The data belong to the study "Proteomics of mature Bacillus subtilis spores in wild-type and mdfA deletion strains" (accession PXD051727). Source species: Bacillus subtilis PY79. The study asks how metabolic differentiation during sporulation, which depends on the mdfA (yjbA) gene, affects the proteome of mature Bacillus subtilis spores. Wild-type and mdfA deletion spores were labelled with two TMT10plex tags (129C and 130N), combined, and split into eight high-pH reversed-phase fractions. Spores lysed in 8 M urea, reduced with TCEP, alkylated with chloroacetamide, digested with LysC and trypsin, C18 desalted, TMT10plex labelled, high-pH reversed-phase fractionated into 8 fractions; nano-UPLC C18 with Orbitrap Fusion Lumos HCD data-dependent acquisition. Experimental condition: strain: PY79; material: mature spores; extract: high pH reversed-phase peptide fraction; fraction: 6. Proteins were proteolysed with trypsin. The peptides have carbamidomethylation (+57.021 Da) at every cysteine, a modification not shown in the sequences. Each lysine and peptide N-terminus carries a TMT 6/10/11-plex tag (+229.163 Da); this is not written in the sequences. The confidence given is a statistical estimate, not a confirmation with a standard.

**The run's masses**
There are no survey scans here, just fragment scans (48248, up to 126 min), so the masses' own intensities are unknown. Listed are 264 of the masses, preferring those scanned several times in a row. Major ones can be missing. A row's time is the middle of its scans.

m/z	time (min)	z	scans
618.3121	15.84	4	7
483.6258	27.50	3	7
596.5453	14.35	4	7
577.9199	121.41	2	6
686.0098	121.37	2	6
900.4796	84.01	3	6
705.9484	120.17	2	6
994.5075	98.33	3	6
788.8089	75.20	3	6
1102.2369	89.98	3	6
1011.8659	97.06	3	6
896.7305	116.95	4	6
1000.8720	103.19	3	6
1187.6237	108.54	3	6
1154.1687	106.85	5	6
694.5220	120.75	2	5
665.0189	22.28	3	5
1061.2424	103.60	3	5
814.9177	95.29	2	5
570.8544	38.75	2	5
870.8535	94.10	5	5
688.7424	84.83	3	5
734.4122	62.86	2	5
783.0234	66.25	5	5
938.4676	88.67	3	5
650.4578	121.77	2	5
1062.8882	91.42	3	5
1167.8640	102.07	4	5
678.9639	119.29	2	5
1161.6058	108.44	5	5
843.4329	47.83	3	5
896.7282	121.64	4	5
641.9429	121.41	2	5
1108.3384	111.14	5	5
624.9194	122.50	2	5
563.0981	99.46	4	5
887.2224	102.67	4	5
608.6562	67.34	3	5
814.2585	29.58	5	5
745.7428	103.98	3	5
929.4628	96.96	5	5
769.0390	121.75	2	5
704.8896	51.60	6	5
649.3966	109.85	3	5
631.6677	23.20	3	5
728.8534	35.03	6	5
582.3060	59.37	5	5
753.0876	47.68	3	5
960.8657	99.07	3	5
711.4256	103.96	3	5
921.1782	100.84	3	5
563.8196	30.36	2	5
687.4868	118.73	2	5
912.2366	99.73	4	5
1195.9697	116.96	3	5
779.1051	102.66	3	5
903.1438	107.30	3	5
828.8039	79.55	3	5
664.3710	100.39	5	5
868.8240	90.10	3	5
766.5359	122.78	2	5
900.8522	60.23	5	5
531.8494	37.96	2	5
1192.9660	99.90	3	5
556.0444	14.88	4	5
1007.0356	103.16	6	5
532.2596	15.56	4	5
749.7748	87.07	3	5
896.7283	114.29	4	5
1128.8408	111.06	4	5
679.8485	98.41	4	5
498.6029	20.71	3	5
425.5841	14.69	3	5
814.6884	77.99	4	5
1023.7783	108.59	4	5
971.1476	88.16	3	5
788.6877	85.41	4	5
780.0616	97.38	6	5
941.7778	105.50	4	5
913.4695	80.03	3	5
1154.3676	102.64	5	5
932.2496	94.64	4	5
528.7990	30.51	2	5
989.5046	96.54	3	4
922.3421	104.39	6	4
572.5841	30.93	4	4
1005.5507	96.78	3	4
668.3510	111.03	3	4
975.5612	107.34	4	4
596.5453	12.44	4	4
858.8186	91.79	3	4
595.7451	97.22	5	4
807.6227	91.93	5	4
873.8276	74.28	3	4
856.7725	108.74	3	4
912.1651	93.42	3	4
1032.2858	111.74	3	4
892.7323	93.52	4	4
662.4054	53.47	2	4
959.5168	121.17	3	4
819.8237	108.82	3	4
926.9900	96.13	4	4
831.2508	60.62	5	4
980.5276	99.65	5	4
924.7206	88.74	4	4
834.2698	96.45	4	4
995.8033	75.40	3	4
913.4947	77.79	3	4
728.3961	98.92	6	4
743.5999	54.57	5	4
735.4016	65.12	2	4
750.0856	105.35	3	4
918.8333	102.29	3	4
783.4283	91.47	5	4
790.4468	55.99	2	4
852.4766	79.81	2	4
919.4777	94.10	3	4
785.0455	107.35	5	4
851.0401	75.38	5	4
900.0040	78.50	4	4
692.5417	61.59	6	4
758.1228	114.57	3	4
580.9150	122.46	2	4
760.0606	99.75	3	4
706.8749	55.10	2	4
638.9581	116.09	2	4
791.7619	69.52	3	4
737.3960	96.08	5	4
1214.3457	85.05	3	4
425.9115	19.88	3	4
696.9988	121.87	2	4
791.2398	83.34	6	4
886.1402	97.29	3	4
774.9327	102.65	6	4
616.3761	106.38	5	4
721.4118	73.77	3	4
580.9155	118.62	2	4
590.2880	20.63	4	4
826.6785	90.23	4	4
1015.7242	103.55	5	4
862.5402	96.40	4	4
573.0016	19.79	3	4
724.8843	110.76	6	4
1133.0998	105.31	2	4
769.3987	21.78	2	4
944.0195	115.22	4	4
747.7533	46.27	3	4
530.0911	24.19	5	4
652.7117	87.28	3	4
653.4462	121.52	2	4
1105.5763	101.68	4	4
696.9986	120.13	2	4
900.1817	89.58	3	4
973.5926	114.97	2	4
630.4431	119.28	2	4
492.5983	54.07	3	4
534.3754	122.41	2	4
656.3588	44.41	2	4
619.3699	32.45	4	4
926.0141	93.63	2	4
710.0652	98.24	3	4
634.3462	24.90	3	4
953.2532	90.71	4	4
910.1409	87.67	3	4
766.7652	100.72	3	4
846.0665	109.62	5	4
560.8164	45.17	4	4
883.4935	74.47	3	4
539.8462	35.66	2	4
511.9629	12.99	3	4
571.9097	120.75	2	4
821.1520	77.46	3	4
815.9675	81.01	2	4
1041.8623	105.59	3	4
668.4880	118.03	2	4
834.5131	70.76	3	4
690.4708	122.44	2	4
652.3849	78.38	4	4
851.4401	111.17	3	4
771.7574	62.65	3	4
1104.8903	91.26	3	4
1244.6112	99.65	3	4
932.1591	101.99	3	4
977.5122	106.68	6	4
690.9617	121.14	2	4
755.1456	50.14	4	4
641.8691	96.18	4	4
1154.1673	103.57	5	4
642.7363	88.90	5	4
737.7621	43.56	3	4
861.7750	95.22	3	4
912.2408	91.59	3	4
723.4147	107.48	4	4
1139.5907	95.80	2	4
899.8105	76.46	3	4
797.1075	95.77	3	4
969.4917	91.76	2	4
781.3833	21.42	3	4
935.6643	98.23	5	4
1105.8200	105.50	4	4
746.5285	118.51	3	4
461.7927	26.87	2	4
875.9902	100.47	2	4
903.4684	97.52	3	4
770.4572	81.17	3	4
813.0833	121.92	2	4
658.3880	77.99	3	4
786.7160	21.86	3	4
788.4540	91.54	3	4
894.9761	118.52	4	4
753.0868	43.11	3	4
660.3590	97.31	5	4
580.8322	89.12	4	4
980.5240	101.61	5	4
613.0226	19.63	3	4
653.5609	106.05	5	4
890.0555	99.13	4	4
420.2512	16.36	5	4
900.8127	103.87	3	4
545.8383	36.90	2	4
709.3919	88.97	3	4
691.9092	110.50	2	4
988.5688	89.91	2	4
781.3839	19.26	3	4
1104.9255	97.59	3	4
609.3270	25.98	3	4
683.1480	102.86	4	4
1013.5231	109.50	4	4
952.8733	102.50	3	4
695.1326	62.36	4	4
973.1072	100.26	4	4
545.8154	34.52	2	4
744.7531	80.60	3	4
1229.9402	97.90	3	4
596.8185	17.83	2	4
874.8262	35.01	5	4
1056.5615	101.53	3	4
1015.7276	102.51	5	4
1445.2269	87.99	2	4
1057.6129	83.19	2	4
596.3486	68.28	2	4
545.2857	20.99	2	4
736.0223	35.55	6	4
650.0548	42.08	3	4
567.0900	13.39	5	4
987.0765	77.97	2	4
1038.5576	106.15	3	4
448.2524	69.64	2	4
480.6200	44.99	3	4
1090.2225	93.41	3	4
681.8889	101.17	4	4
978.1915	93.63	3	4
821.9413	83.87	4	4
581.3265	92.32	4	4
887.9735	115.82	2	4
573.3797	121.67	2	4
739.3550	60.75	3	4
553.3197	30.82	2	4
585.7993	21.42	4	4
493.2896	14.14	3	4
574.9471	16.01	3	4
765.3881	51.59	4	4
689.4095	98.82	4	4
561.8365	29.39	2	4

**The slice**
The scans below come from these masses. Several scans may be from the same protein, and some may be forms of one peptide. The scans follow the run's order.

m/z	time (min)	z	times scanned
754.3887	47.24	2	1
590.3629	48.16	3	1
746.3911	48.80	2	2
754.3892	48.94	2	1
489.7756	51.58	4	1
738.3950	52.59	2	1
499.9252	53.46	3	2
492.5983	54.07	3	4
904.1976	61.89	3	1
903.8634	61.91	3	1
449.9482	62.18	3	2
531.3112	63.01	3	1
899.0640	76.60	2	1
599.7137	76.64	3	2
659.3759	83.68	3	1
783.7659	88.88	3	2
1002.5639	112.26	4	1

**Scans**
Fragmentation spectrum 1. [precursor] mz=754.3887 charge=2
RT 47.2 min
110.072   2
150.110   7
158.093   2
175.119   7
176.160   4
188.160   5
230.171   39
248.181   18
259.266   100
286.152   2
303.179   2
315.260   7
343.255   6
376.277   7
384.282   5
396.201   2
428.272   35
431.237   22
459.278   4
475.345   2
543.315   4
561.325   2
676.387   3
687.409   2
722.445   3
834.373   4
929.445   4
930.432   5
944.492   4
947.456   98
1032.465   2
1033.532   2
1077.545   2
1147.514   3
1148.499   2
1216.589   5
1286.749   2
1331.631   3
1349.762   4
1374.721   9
Annotated peaks: 947.456 y8 | 230.171 tag ion | 431.237 y3 | 175.119 y1 | 315.260 a1 | 343.255 b1 | 930.432 y8-NH3 | 543.315 b2-H2O | 834.373 y7 | 929.445 y8-H2O | 1147.514 y9-H2O | 561.325 b2 | 1148.499 y9-NH3 | 158.093 y1-NH3 | 286.152 y2-NH3 | 303.179 y2 | 1077.545 b7
First choice: LW(diox)LSSNDQQR
P(correct): 0.90
Competing matches: none found
Protein: Uncharacterized protein YtzC (ytzC, O32073)

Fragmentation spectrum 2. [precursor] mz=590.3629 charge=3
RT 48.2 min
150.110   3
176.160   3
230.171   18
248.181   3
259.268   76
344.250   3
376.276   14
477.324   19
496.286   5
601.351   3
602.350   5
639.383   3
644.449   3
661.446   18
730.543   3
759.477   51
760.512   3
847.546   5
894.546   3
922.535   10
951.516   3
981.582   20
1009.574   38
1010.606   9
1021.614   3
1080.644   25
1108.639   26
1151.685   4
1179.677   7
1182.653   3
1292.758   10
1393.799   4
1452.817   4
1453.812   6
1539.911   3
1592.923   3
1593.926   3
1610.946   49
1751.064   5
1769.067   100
Annotated peaks: 1769.067 precursor | 759.477 b3 | 1009.574 b5 | 1108.639 b6 | 1080.644 a6 | 981.582 a5 | 477.324 y2 | 230.171 tag ion | 661.446 y4 | 376.276 y1 | 1292.758 b8 | 922.535 b4 | 1010.606 y7 | 1179.677 b7 | 847.546 y6 | 496.286 b5-H2O^2 | 1393.799 b9 | 1151.685 a7 | 894.546 a4 | 760.512 y5 | 644.449 b2 | 1182.653 y9
First choice: KGDYSVALTK
P(correct): 0.99
Competing matches: none found
Protein: Uncharacterized protein YbfJ (ybfJ, O31451)

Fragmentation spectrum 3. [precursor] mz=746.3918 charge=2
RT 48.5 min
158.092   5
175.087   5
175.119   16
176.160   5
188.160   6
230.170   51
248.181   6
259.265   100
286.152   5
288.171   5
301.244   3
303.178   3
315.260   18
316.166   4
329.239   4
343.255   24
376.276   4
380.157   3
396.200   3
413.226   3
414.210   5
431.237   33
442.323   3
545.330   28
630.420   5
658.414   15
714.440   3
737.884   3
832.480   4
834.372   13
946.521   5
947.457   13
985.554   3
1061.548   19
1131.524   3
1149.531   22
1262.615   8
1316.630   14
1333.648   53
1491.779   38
Against scan 1, the neutral mass is about 15.99 Da lighter. The peaks in common include scan 1's b1, y1, y2, y3, y7 and y8. Shifted by that mass: that scan's b2 to 545.330, b7 to 1061.548.
Annotated peaks: 230.170 tag ion | 1491.779 precursor | 431.237 y3 | 545.330 b2 | 343.255 b1 | 1149.531 y9 | 1061.548 b7 | 315.260 a1 | 175.119 y1 | 658.414 b3 | 947.457 y8 | 834.372 y7 | 630.420 a3 | 946.521 b6 | 414.210 y3-NH3 | 286.152 y2-NH3 | 288.171 internal W(ox)L-CO | 158.092 y1-NH3 | 832.480 b5 | 316.166 internal W(ox)L | 1131.524 y9-H2O | 413.226 y3-H2O | 737.884 precursor-NH3^2 | 303.178 y2
First choice: LW(ox)LSSNDQQR
P(correct): 0.90
Competing matches: none found
Protein: Uncharacterized protein YtzC (ytzC, O32073)

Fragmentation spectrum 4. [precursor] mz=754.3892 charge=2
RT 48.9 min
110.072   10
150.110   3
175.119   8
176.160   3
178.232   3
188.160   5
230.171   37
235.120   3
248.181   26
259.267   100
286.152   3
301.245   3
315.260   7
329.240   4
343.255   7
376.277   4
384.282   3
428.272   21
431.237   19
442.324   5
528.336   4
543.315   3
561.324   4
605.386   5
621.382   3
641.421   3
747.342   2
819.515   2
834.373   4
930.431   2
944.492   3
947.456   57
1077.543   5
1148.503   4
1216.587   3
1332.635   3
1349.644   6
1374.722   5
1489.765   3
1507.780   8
Same precursor as scan 1, but 2 min later. Recurring here: scan 1's b1, b2, b7, y1, y3, y7 and y8.
Annotated peaks: 947.456 y8 | 230.171 tag ion | 431.237 y3 | 1507.780 precursor | 175.119 y1 | 315.260 a1 | 343.255 b1 | 1077.543 b7 | 1148.503 y9-NH3 | 834.373 y7 | 561.324 b2 | 543.315 b2-H2O | 286.152 y2-NH3 | 930.431 y8-NH3 | 747.342 y6
First choice: LW(diox)LSSNDQQR
P(correct): 0.90
Competing matches: none found
Protein: Uncharacterized protein YtzC (ytzC, O32073)

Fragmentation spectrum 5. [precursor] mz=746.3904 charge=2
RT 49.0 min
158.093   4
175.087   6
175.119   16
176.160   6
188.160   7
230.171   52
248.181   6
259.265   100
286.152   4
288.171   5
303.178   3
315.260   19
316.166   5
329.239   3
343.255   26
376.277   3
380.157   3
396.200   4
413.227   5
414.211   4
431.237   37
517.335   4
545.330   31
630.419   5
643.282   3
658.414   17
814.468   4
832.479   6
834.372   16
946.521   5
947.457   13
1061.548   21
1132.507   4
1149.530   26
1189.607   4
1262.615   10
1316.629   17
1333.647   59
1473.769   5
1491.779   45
The same precursor as scan 3. Recurring here: scan 3's b6, b7, y1, y2, y3, y7, y8 and y9.
Annotated peaks: 230.171 tag ion | 1491.779 precursor | 431.237 y3 | 545.330 b2 | 343.255 b1 | 1149.530 y9 | 1061.548 b7 | 315.260 a1 | 658.414 b3 | 175.119 y1 | 834.372 y7 | 947.457 y8 | 832.479 b5 | 630.419 a3 | 316.166 internal W(ox)L | 946.521 b6 | 413.227 y3-H2O | 288.171 internal W(ox)L-CO | 158.093 y1-NH3 | 286.152 y2-NH3 | 814.468 b5-H2O | 517.335 a2 | 1189.607 b8 | 414.211 y3-NH3 | 1132.507 y9-NH3 | 303.178 y2 | 643.282 y5-NH3
First choice: LW(ox)LSSNDQQR
P(correct): 0.90
Competing matches: none found
Protein: Uncharacterized protein YtzC (ytzC, O32073)

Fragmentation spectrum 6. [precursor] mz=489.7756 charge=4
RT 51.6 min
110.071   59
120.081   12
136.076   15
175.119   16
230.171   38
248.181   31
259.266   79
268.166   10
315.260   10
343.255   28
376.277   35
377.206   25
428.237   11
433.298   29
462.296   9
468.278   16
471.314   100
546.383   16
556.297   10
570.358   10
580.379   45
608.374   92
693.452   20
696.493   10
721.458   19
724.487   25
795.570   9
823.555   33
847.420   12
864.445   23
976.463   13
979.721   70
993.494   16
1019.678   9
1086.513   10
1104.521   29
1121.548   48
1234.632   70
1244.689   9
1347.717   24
Annotated peaks: 471.314 b2 | 608.374 b3 | 1234.632 y10 | 110.071 imm H | 1121.548 y9 | 580.379 a3 | 230.171 tag ion | 1104.521 y9-NH3 | 343.255 b1 | 1347.717 y11 | 864.445 y7 | 721.458 b4 | 993.494 y8 | 175.119 y1 | 136.076 imm Y | 976.463 y8-NH3 | 847.420 y7-NH3 | 428.237 y4-NH3 | 315.260 a1 | 556.297 y5-NH3
First choice: IQHLIQEYQQGGRR with an M+1 precursor
P(correct): 0.99
Competing matches: none found
Protein: Threonylcarbamoyl-AMP synthase (ywlC, P39153)

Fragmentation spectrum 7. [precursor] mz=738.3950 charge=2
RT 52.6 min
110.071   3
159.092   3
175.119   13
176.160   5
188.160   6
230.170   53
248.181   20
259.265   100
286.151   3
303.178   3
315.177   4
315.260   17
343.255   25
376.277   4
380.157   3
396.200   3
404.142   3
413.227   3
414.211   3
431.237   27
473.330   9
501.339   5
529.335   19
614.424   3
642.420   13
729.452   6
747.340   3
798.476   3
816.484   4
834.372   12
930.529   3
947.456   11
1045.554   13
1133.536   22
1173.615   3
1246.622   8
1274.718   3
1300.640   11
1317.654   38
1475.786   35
Relative to scan 5, this peptide measures about 15.99 Da lighter. Shared peaks include that scan's b1, y1, y2, y3, y7 and y8. Moved by the same mass: scan 5's b2 to 529.335, b3 to 642.420, b5 to 816.484, b6 to 930.529, b7 to 1045.554.
Annotated peaks: 230.170 tag ion | 1475.786 precursor | 431.237 y3 | 343.255 b1 | 1133.536 y9 | 529.335 b2 | 315.260 a1 | 642.420 b3 | 1045.554 b7 | 175.119 y1 | 834.372 y7 | 947.456 y8 | 729.452 b4 | 501.339 a2 | 816.484 b5 | 413.227 y3-H2O | 286.151 y2-NH3 | 159.092 imm W | 614.424 a3 | 414.211 y3-NH3 | 1173.615 b8 | 930.529 b6 | 747.340 y6 | 798.476 b5-H2O | 404.142 internal SSND | 303.178 y2
First choice: LWLSSNDQQR
P(correct): 0.99
Competing matches: none found
Protein: Uncharacterized protein YtzC (ytzC, O32073)

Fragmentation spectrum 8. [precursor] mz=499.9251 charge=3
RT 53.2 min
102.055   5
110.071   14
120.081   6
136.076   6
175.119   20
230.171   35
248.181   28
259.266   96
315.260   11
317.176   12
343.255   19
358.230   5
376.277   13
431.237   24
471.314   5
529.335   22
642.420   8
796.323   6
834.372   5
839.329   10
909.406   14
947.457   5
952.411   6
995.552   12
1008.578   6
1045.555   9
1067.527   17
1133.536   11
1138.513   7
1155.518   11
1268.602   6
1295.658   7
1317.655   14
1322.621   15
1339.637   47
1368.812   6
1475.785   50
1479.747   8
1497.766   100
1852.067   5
Relative to scan 7, this peptide measures about 21.98 Da heavier. Recurring here: scan 7's b1, b2, b3, y1 and y3. Shifted by that mass: that scan's b7 to 1067.527, y9 to 1155.518.
Annotated peaks: 1497.766 precursor | 230.171 tag ion | 431.237 y3 | 529.335 b2 | 175.119 y1 | 343.255 b1 | 1067.527 b7 | 315.260 a1 | 1155.518 y9 | 839.329 y7-NH3 | 642.420 b3 | 952.411 y8-NH3
First choice: LWLSSNDQQR with a sodium ion in place of a proton (+21.982 Da); the site is not settled
P(correct): 0.90
Competing matches: none found
Protein: Uncharacterized protein YtzC (ytzC, O32073)

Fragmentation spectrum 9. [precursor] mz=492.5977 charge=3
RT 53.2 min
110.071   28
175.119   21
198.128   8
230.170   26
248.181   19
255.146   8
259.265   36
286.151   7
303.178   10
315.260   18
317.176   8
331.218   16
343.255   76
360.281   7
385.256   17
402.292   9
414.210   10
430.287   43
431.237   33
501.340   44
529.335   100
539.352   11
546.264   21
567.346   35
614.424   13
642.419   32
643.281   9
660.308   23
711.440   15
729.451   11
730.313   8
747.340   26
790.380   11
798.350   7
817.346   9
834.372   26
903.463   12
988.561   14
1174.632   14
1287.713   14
The same neutral mass as scan 7, in a different charge state. Recurring here: scan 7's b2, b3, b4, y1, y2, y3, y6 and y7.
Annotated peaks: 529.335 b2 | 343.255 b1 | 501.340 a2 | 431.237 y3 | 642.419 b3 | 747.340 y6 | 834.372 y7 | 230.170 tag ion | 660.308 y5 | 175.119 y1 | 546.264 y4 | 315.260 a1 | 711.440 b4-H2O | 614.424 a3 | 729.451 b4 | 414.210 y3-NH3 | 303.178 y2 | 643.281 y5-NH3 | 817.346 y7-NH3 | 730.313 y6-NH3 | 286.151 y2-NH3
First choice: LWLSSNDQQR
P(correct): 0.99
Competing matches: none found
Protein: Uncharacterized protein YtzC (ytzC, O32073)

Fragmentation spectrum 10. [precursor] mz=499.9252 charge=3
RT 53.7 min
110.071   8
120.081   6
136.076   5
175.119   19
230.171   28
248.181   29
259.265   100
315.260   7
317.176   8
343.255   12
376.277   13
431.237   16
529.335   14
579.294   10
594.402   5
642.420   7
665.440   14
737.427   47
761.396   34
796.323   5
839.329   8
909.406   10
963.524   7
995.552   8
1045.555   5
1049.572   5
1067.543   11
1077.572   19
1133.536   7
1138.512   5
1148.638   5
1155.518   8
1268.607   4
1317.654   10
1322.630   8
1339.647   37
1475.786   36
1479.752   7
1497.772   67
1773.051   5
The same precursor as scan 8. Shared peaks include that scan's b1, b2, b3, b7, y1, y3 and y9.
Annotated peaks: 1497.772 precursor | 230.171 tag ion | 175.119 y1 | 431.237 y3 | 529.335 b2 | 343.255 b1 | 1067.543 b7 | 1155.518 y9 | 839.329 y7-NH3 | 315.260 a1 | 642.420 b3
First choice: LWLSSNDQQR with a sodium ion in place of a proton (+21.982 Da) (unlocalised)
P(correct): 0.90
Competing matches: none found
Protein: Uncharacterized protein YtzC (ytzC, O32073)

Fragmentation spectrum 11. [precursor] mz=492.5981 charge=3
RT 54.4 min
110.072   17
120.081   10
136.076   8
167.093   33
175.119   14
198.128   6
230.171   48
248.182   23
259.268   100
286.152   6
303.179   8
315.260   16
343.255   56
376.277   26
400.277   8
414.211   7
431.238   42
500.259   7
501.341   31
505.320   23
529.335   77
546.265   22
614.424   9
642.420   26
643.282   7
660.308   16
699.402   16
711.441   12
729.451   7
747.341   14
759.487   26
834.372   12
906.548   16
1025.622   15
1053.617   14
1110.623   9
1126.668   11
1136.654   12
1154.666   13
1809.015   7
The same precursor as scan 9. Shared peaks include that scan's b4, y1, y2, y3, y4, y5, y6 and y7.
Annotated peaks: 529.335 b2 | 343.255 b1 | 230.171 tag ion | 431.238 y3 | 501.341 a2 | 642.420 b3 | 546.265 y4 | 315.260 a1 | 660.308 y5 | 175.119 y1 | 747.341 y6 | 711.441 b4-H2O | 834.372 y7 | 614.424 a3 | 303.179 y2 | 729.451 b4 | 414.211 y3-NH3 | 643.282 y5-NH3 | 286.152 y2-NH3
First choice: LWLSSNDQQR
P(correct): 0.99
Competing matches: none found
Protein: Uncharacterized protein YtzC (ytzC, O32073)

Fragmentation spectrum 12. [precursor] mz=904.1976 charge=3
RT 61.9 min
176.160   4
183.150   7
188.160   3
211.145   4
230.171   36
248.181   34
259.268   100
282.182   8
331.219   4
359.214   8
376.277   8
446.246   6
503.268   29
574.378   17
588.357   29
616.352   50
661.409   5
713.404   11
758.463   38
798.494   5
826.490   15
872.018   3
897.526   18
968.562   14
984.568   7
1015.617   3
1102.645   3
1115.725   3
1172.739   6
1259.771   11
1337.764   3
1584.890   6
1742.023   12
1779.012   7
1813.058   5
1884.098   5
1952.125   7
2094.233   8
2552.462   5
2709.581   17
Annotated peaks: 616.352 b4 | 758.463 y5 | 230.171 tag ion | 503.268 b3 | 588.357 a4 | 897.526 b7 | 574.378 y3 | 2709.581 precursor | 826.490 b6 | 968.562 b8 | 1742.023 y13 | 1259.771 y8 | 713.404 b5 | 359.214 b1 | 2094.233 y17 | 282.182 internal PIA | 376.277 y1 | 1952.125 b16 | 183.150 internal LP-CO | 446.246 b2 | 1172.739 y7 | 661.409 y4 | 1884.098 y15 | 1813.058 y14 | 798.494 a6 | 331.219 a1 | 211.145 internal LP | 1115.725 y6
First choice: ESGLPIAAPSANLSGKPSPTK with an M+1 precursor
P(correct): 0.99
Competing matches: none found
Protein: Threonylcarbamoyl-AMP synthase (ywlC, P39153)

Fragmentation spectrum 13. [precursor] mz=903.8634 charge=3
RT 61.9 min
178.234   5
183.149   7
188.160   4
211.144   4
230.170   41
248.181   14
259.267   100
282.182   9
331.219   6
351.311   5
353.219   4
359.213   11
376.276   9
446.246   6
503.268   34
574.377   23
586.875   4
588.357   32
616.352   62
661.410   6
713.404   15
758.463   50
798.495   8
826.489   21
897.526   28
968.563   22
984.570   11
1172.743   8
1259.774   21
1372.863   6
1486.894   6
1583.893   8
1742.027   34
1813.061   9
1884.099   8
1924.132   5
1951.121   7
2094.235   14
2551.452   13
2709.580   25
Annotated peaks: 616.352 b4 | 758.463 y5 | 230.170 tag ion | 1742.027 y13 | 503.268 b3 | 588.357 a4 | 897.526 b7 | 2709.580 precursor | 574.377 y3 | 968.563 b8 | 826.489 b6 | 1259.774 y8 | 713.404 b5 | 2094.235 y17 | 359.213 b1 | 282.182 internal PIA | 376.276 y1 | 1813.061 y14 | 1884.099 y15 | 1172.743 y7 | 798.495 a6 | 183.149 internal LP-CO | 661.410 y4 | 331.219 a1 | 446.246 b2 | 1372.863 y9 | 1486.894 y10 | 353.219 internal PIAA | 586.875 y7^2 | 211.144 internal LP
First choice: ESGLPIAAPSANLSGKPSPTK
P(correct): 0.99
Competing matches: none found
Protein: Threonylcarbamoyl-AMP synthase (ywlC, P39153)

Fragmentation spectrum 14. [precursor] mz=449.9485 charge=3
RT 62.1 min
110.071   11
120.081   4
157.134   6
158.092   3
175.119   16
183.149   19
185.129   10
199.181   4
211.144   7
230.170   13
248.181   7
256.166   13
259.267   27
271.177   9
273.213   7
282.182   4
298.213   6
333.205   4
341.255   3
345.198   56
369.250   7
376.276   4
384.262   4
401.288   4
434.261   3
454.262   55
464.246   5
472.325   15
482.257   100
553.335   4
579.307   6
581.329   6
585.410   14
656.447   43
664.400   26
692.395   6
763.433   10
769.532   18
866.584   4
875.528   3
Annotated peaks: 482.257 b2 | 345.198 b1 | 454.262 a2 | 656.447 y6 | 664.400 a4 | 183.149 internal PL-CO | 769.532 y7 | 175.119 y1 | 472.325 y4 | 585.410 y5 | 256.166 internal ALA | 230.170 tag ion | 110.071 imm H | 185.129 internal LA | 763.433 b5 | 271.177 y2-NH3 | 211.144 internal PL | 369.250 internal LALA | 579.307 b3 | 157.134 internal LA-CO | 298.213 internal LAL | 692.395 b4 | 464.246 b2-H2O | 282.182 internal PLA | 384.262 y3-NH3 | 401.288 y3 | 866.584 y8 | 158.092 y1-NH3
First choice: DHPLALALIR
P(correct): 0.99
Competing matches: none found
Protein: Threonylcarbamoyl-AMP synthase (ywlC, P39153)

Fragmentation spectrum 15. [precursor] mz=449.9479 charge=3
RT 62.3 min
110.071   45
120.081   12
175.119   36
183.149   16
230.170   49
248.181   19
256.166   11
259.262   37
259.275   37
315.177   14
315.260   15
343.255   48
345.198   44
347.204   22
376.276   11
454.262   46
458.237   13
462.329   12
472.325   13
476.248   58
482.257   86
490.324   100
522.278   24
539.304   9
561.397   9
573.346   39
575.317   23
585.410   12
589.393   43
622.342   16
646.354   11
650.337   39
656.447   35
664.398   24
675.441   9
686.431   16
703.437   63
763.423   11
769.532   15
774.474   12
The same precursor as scan 14 and at about the same time. The peaks in common include scan 14's b1, b2, y1, y4, y5, y6 and y7.
Annotated peaks: 482.257 b2 | 230.170 tag ion | 454.262 a2 | 110.071 imm H | 345.198 b1 | 175.119 y1 | 656.447 y6 | 769.532 y7 | 472.325 y4 | 585.410 y5 | 256.166 internal ALA
First choice: DHPLALALIR
P(correct): 0.99
Competing matches: none found
Protein: Threonylcarbamoyl-AMP synthase (ywlC, P39153)

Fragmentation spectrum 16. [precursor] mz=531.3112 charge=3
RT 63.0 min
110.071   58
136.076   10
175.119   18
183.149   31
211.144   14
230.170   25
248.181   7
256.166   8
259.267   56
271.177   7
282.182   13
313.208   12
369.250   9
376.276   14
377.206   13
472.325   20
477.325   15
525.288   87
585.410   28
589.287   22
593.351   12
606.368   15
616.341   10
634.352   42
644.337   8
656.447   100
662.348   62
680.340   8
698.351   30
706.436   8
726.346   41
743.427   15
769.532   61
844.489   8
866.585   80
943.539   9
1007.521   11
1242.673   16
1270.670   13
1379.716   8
Against scan 14, this peptide measures about 244.09 Da heavier. Shared peaks include scan 14's y1, y4, y5, y6, y7 and y8. Shifted by that mass: scan 14's b1 to 589.287 (b3 here), b2 to 726.346 (b4 here), b5 to 1007.521 (b7 here).
Annotated peaks: 656.447 y6 | 525.288 b3-CH4SO | 866.585 y8 | 662.348 b4-CH4SO | 769.532 y7 | 110.071 imm H | 726.346 b4 | 183.149 internal PL-CO | 698.351 a4 | 585.410 y5 | 230.170 tag ion | 589.287 b3 | 472.325 y4 | 175.119 y1 | 211.144 internal PL | 282.182 internal PLA | 377.206 b1 | 1007.521 b7 | 369.250 internal LALA | 256.166 internal ALA | 271.177 y2-NH3
First choice: M(ox)PDHPLALALIR
P(correct): 0.99
Competing matches: none found
Protein: Threonylcarbamoyl-AMP synthase (ywlC, P39153)

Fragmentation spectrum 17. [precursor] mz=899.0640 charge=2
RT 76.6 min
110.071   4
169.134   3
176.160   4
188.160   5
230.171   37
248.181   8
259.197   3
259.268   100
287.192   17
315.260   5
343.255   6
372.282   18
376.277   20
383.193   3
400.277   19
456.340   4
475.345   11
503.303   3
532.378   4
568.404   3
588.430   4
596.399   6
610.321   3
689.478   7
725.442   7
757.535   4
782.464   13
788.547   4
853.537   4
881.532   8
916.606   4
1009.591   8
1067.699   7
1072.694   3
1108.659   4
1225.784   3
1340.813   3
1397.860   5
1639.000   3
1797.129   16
Annotated peaks: 230.171 tag ion | 376.277 y1 | 400.277 b2 | 372.282 a2 | 287.192 b1 | 1797.129 precursor | 782.464 b6 | 475.345 y2 | 1009.591 b8 | 881.532 b7 | 689.478 y4 | 725.442 b5 | 596.399 b4 | 1397.860 y11 | 1108.659 b9 | 916.606 y6 | 588.430 y3 | 788.547 y5 | 853.537 a7 | 1072.694 y8 | 259.197 a1 | 568.404 a4 | 610.321 internal PVEGVQ | 383.193 internal PVEG
First choice: GLPVEGVQVTIVK
P(correct): 0.99
Competing matches: none found
Protein: Uncharacterized protein YbfJ (ybfJ, O31451)

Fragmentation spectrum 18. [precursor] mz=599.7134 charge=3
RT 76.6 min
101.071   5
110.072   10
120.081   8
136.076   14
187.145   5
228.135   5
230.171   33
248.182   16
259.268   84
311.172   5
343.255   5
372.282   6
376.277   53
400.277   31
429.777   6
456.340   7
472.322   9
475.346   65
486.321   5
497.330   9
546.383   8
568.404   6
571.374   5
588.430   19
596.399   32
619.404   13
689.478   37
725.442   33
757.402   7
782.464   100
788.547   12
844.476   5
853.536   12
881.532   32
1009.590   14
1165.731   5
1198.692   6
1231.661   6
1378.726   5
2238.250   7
The same neutral mass as scan 17, in a different charge state and at about the same time. The peaks in common include scan 17's b6, b7, b8, y1, y2, y3, y4 and y5.
Annotated peaks: 782.464 b6 | 475.346 y2 | 376.277 y1 | 689.478 y4 | 230.171 tag ion | 725.442 b5 | 596.399 b4 | 881.532 b7 | 400.277 b2 | 588.430 y3 | 1009.590 b8 | 853.536 a7 | 788.547 y5 | 497.330 b3 | 372.282 a2 | 568.404 a4 | 101.071 imm Q | 228.135 internal VQ
First choice: GLPVEGVQVTIVK
P(correct): 0.99
Competing matches: none found
Protein: Uncharacterized protein YbfJ (ybfJ, O31451)

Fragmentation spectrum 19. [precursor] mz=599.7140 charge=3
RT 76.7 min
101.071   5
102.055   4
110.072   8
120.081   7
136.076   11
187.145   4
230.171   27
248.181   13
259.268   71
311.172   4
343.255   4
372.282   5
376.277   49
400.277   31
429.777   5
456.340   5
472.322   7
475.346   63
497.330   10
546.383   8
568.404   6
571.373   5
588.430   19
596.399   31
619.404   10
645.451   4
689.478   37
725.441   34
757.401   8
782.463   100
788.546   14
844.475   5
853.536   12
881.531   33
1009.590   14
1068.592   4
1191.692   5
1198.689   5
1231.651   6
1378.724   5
Same precursor as scan 18 and at about the same time. Recurring here: that scan's b6, b7, b8, y1, y2, y3, y4 and y5.
Annotated peaks: 782.463 b6 | 475.346 y2 | 376.277 y1 | 689.478 y4 | 725.441 b5 | 881.531 b7 | 596.399 b4 | 400.277 b2 | 230.171 tag ion | 588.430 y3 | 788.546 y5 | 1009.590 b8 | 853.536 a7 | 497.330 b3 | 568.404 a4 | 101.071 imm Q | 372.282 a2 | 1191.692 b10-H2O | 102.055 imm E
First choice: GLPVEGVQVTIVK
P(correct): 0.99
Competing matches: none found
Protein: Uncharacterized protein YbfJ (ybfJ, O31451)

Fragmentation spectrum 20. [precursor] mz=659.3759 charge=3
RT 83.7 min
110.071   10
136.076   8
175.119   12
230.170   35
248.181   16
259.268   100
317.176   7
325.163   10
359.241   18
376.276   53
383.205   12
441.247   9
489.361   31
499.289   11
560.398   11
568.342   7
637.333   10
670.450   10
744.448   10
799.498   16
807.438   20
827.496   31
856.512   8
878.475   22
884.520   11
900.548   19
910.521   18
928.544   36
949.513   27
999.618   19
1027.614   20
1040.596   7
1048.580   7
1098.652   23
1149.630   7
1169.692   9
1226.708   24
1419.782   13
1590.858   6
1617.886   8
Annotated peaks: 928.544 b6 | 230.170 tag ion | 827.496 b5 | 949.513 y9 | 1226.708 b10 | 1098.652 b8 | 878.475 y8 | 807.438 y7 | 1027.614 b7 | 999.618 a7 | 900.548 a6 | 359.241 y3 | 799.498 a5 | 175.119 y1 | 637.333 y5 | 1169.692 b9 | 1617.886 b13 | 136.076 imm Y | 1048.580 y10 | 568.342 b3-NH3 | 1149.630 y11 | 1590.858 y15
First choice: RAQLETVAAGLYDALR
P(correct): 0.99
Competing matches: none found
Protein: Threonylcarbamoyl-AMP synthase (ywlC, P39153)

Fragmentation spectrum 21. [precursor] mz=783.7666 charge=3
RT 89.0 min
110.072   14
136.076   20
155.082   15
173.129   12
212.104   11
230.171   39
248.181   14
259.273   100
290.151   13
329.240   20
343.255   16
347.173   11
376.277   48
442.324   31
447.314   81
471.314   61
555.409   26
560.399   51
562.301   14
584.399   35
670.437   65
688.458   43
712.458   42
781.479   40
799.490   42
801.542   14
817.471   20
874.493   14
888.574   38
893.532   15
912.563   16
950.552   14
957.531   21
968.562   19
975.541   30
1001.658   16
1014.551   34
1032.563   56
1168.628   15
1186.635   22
Annotated peaks: 471.314 b2 | 799.490 b5 | 712.458 b4 | 781.479 b5-H2O | 230.171 tag ion | 584.399 b3 | 343.255 b1 | 110.072 imm H | 562.301 y5-H2O
First choice: LQLQSLQNNM(ox)ILQHPLDV
P(correct): 0.90
Competing matches: none found
Protein: Uncharacterized protein YtzC (ytzC, O32073)

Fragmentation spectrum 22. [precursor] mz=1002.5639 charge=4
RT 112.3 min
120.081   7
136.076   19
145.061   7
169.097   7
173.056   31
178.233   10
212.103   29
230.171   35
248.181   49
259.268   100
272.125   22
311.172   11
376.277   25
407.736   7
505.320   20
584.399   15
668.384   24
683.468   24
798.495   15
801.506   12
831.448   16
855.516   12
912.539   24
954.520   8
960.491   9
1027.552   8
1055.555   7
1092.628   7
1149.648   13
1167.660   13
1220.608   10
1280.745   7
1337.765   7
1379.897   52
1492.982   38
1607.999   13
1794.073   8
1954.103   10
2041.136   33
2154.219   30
Annotated peaks: 1379.897 y11 | 1492.982 y12 | 230.171 tag ion | 2041.136 y17 | 173.056 internal DG | 2154.219 y18 | 212.103 internal GGP | 376.277 y1 | 912.539 b8 | 683.468 b5 | 272.125 internal VDG | 798.495 b6 | 584.399 b4 | 1149.648 b11-H2O | 1167.660 b11 | 1607.999 y13 | 855.516 b7 | 801.506 y6 | 1954.103 y16 | 1794.073 y15 | 145.061 internal DG-CO | 1280.745 b12 | 1092.628 b10-H2O | 1337.765 b13
First choice: IAGIVDGGPTGIGVESTVLSCADDIPVLLRPGGITK with an M+1 precursor
P(correct): 0.90
Competing matches: none found
Protein: Threonylcarbamoyl-AMP synthase (ywlC, P39153)

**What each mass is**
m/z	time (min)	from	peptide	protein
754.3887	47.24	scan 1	LW(diox)LSSNDQQR	ytzC
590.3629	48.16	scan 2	KGDYSVALTK	ybfJ
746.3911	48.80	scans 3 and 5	LW(ox)LSSNDQQR	ytzC
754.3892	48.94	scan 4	LW(diox)LSSNDQQR	ytzC
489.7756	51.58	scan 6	IQHLIQEYQQGGRR with an M+1 precursor	ywlC
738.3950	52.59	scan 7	LWLSSNDQQR	ytzC
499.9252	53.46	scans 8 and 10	LWLSSNDQQR, carrying a sodium ion in place of a proton (+21.982 Da) at an undetermined site	ytzC
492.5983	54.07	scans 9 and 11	LWLSSNDQQR	ytzC
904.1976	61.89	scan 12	ESGLPIAAPSANLSGKPSPTK with an M+1 precursor	ywlC
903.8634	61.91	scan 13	ESGLPIAAPSANLSGKPSPTK	ywlC
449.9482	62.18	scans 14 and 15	DHPLALALIR	ywlC
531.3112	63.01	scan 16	M(ox)PDHPLALALIR	ywlC
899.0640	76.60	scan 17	GLPVEGVQVTIVK	ybfJ
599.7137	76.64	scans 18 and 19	GLPVEGVQVTIVK	ybfJ
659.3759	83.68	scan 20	RAQLETVAAGLYDALR	ywlC
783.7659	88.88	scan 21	LQLQSLQNNM(ox)ILQHPLDV	ytzC
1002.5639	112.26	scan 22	IAGIVDGGPTGIGVESTVLSCADDIPVLLRPGGITK with an M+1 precursor	ywlC

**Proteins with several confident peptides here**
- Scans 1, 3, 4, 5, 7, 8, 9, 10, 11 and 21: 2 peptides of Uncharacterized protein YtzC (ytzC, O32073). These scans cover residues 56-65 and 73-90 of its 90 residues.
- Scans 2, 17, 18 and 19: 2 peptides of Uncharacterized protein YbfJ (ybfJ, O31451). These scans cover residues 53-65 and 97-106 of its 132 residues.
- Scans 6, 12, 13, 14, 15, 16, 20 and 22: 6 peptides of Threonylcarbamoyl-AMP synthase (ywlC, P39153). These scans cover residues 128-160, 172-207, 256-269 and 293-308 of its 346 residues.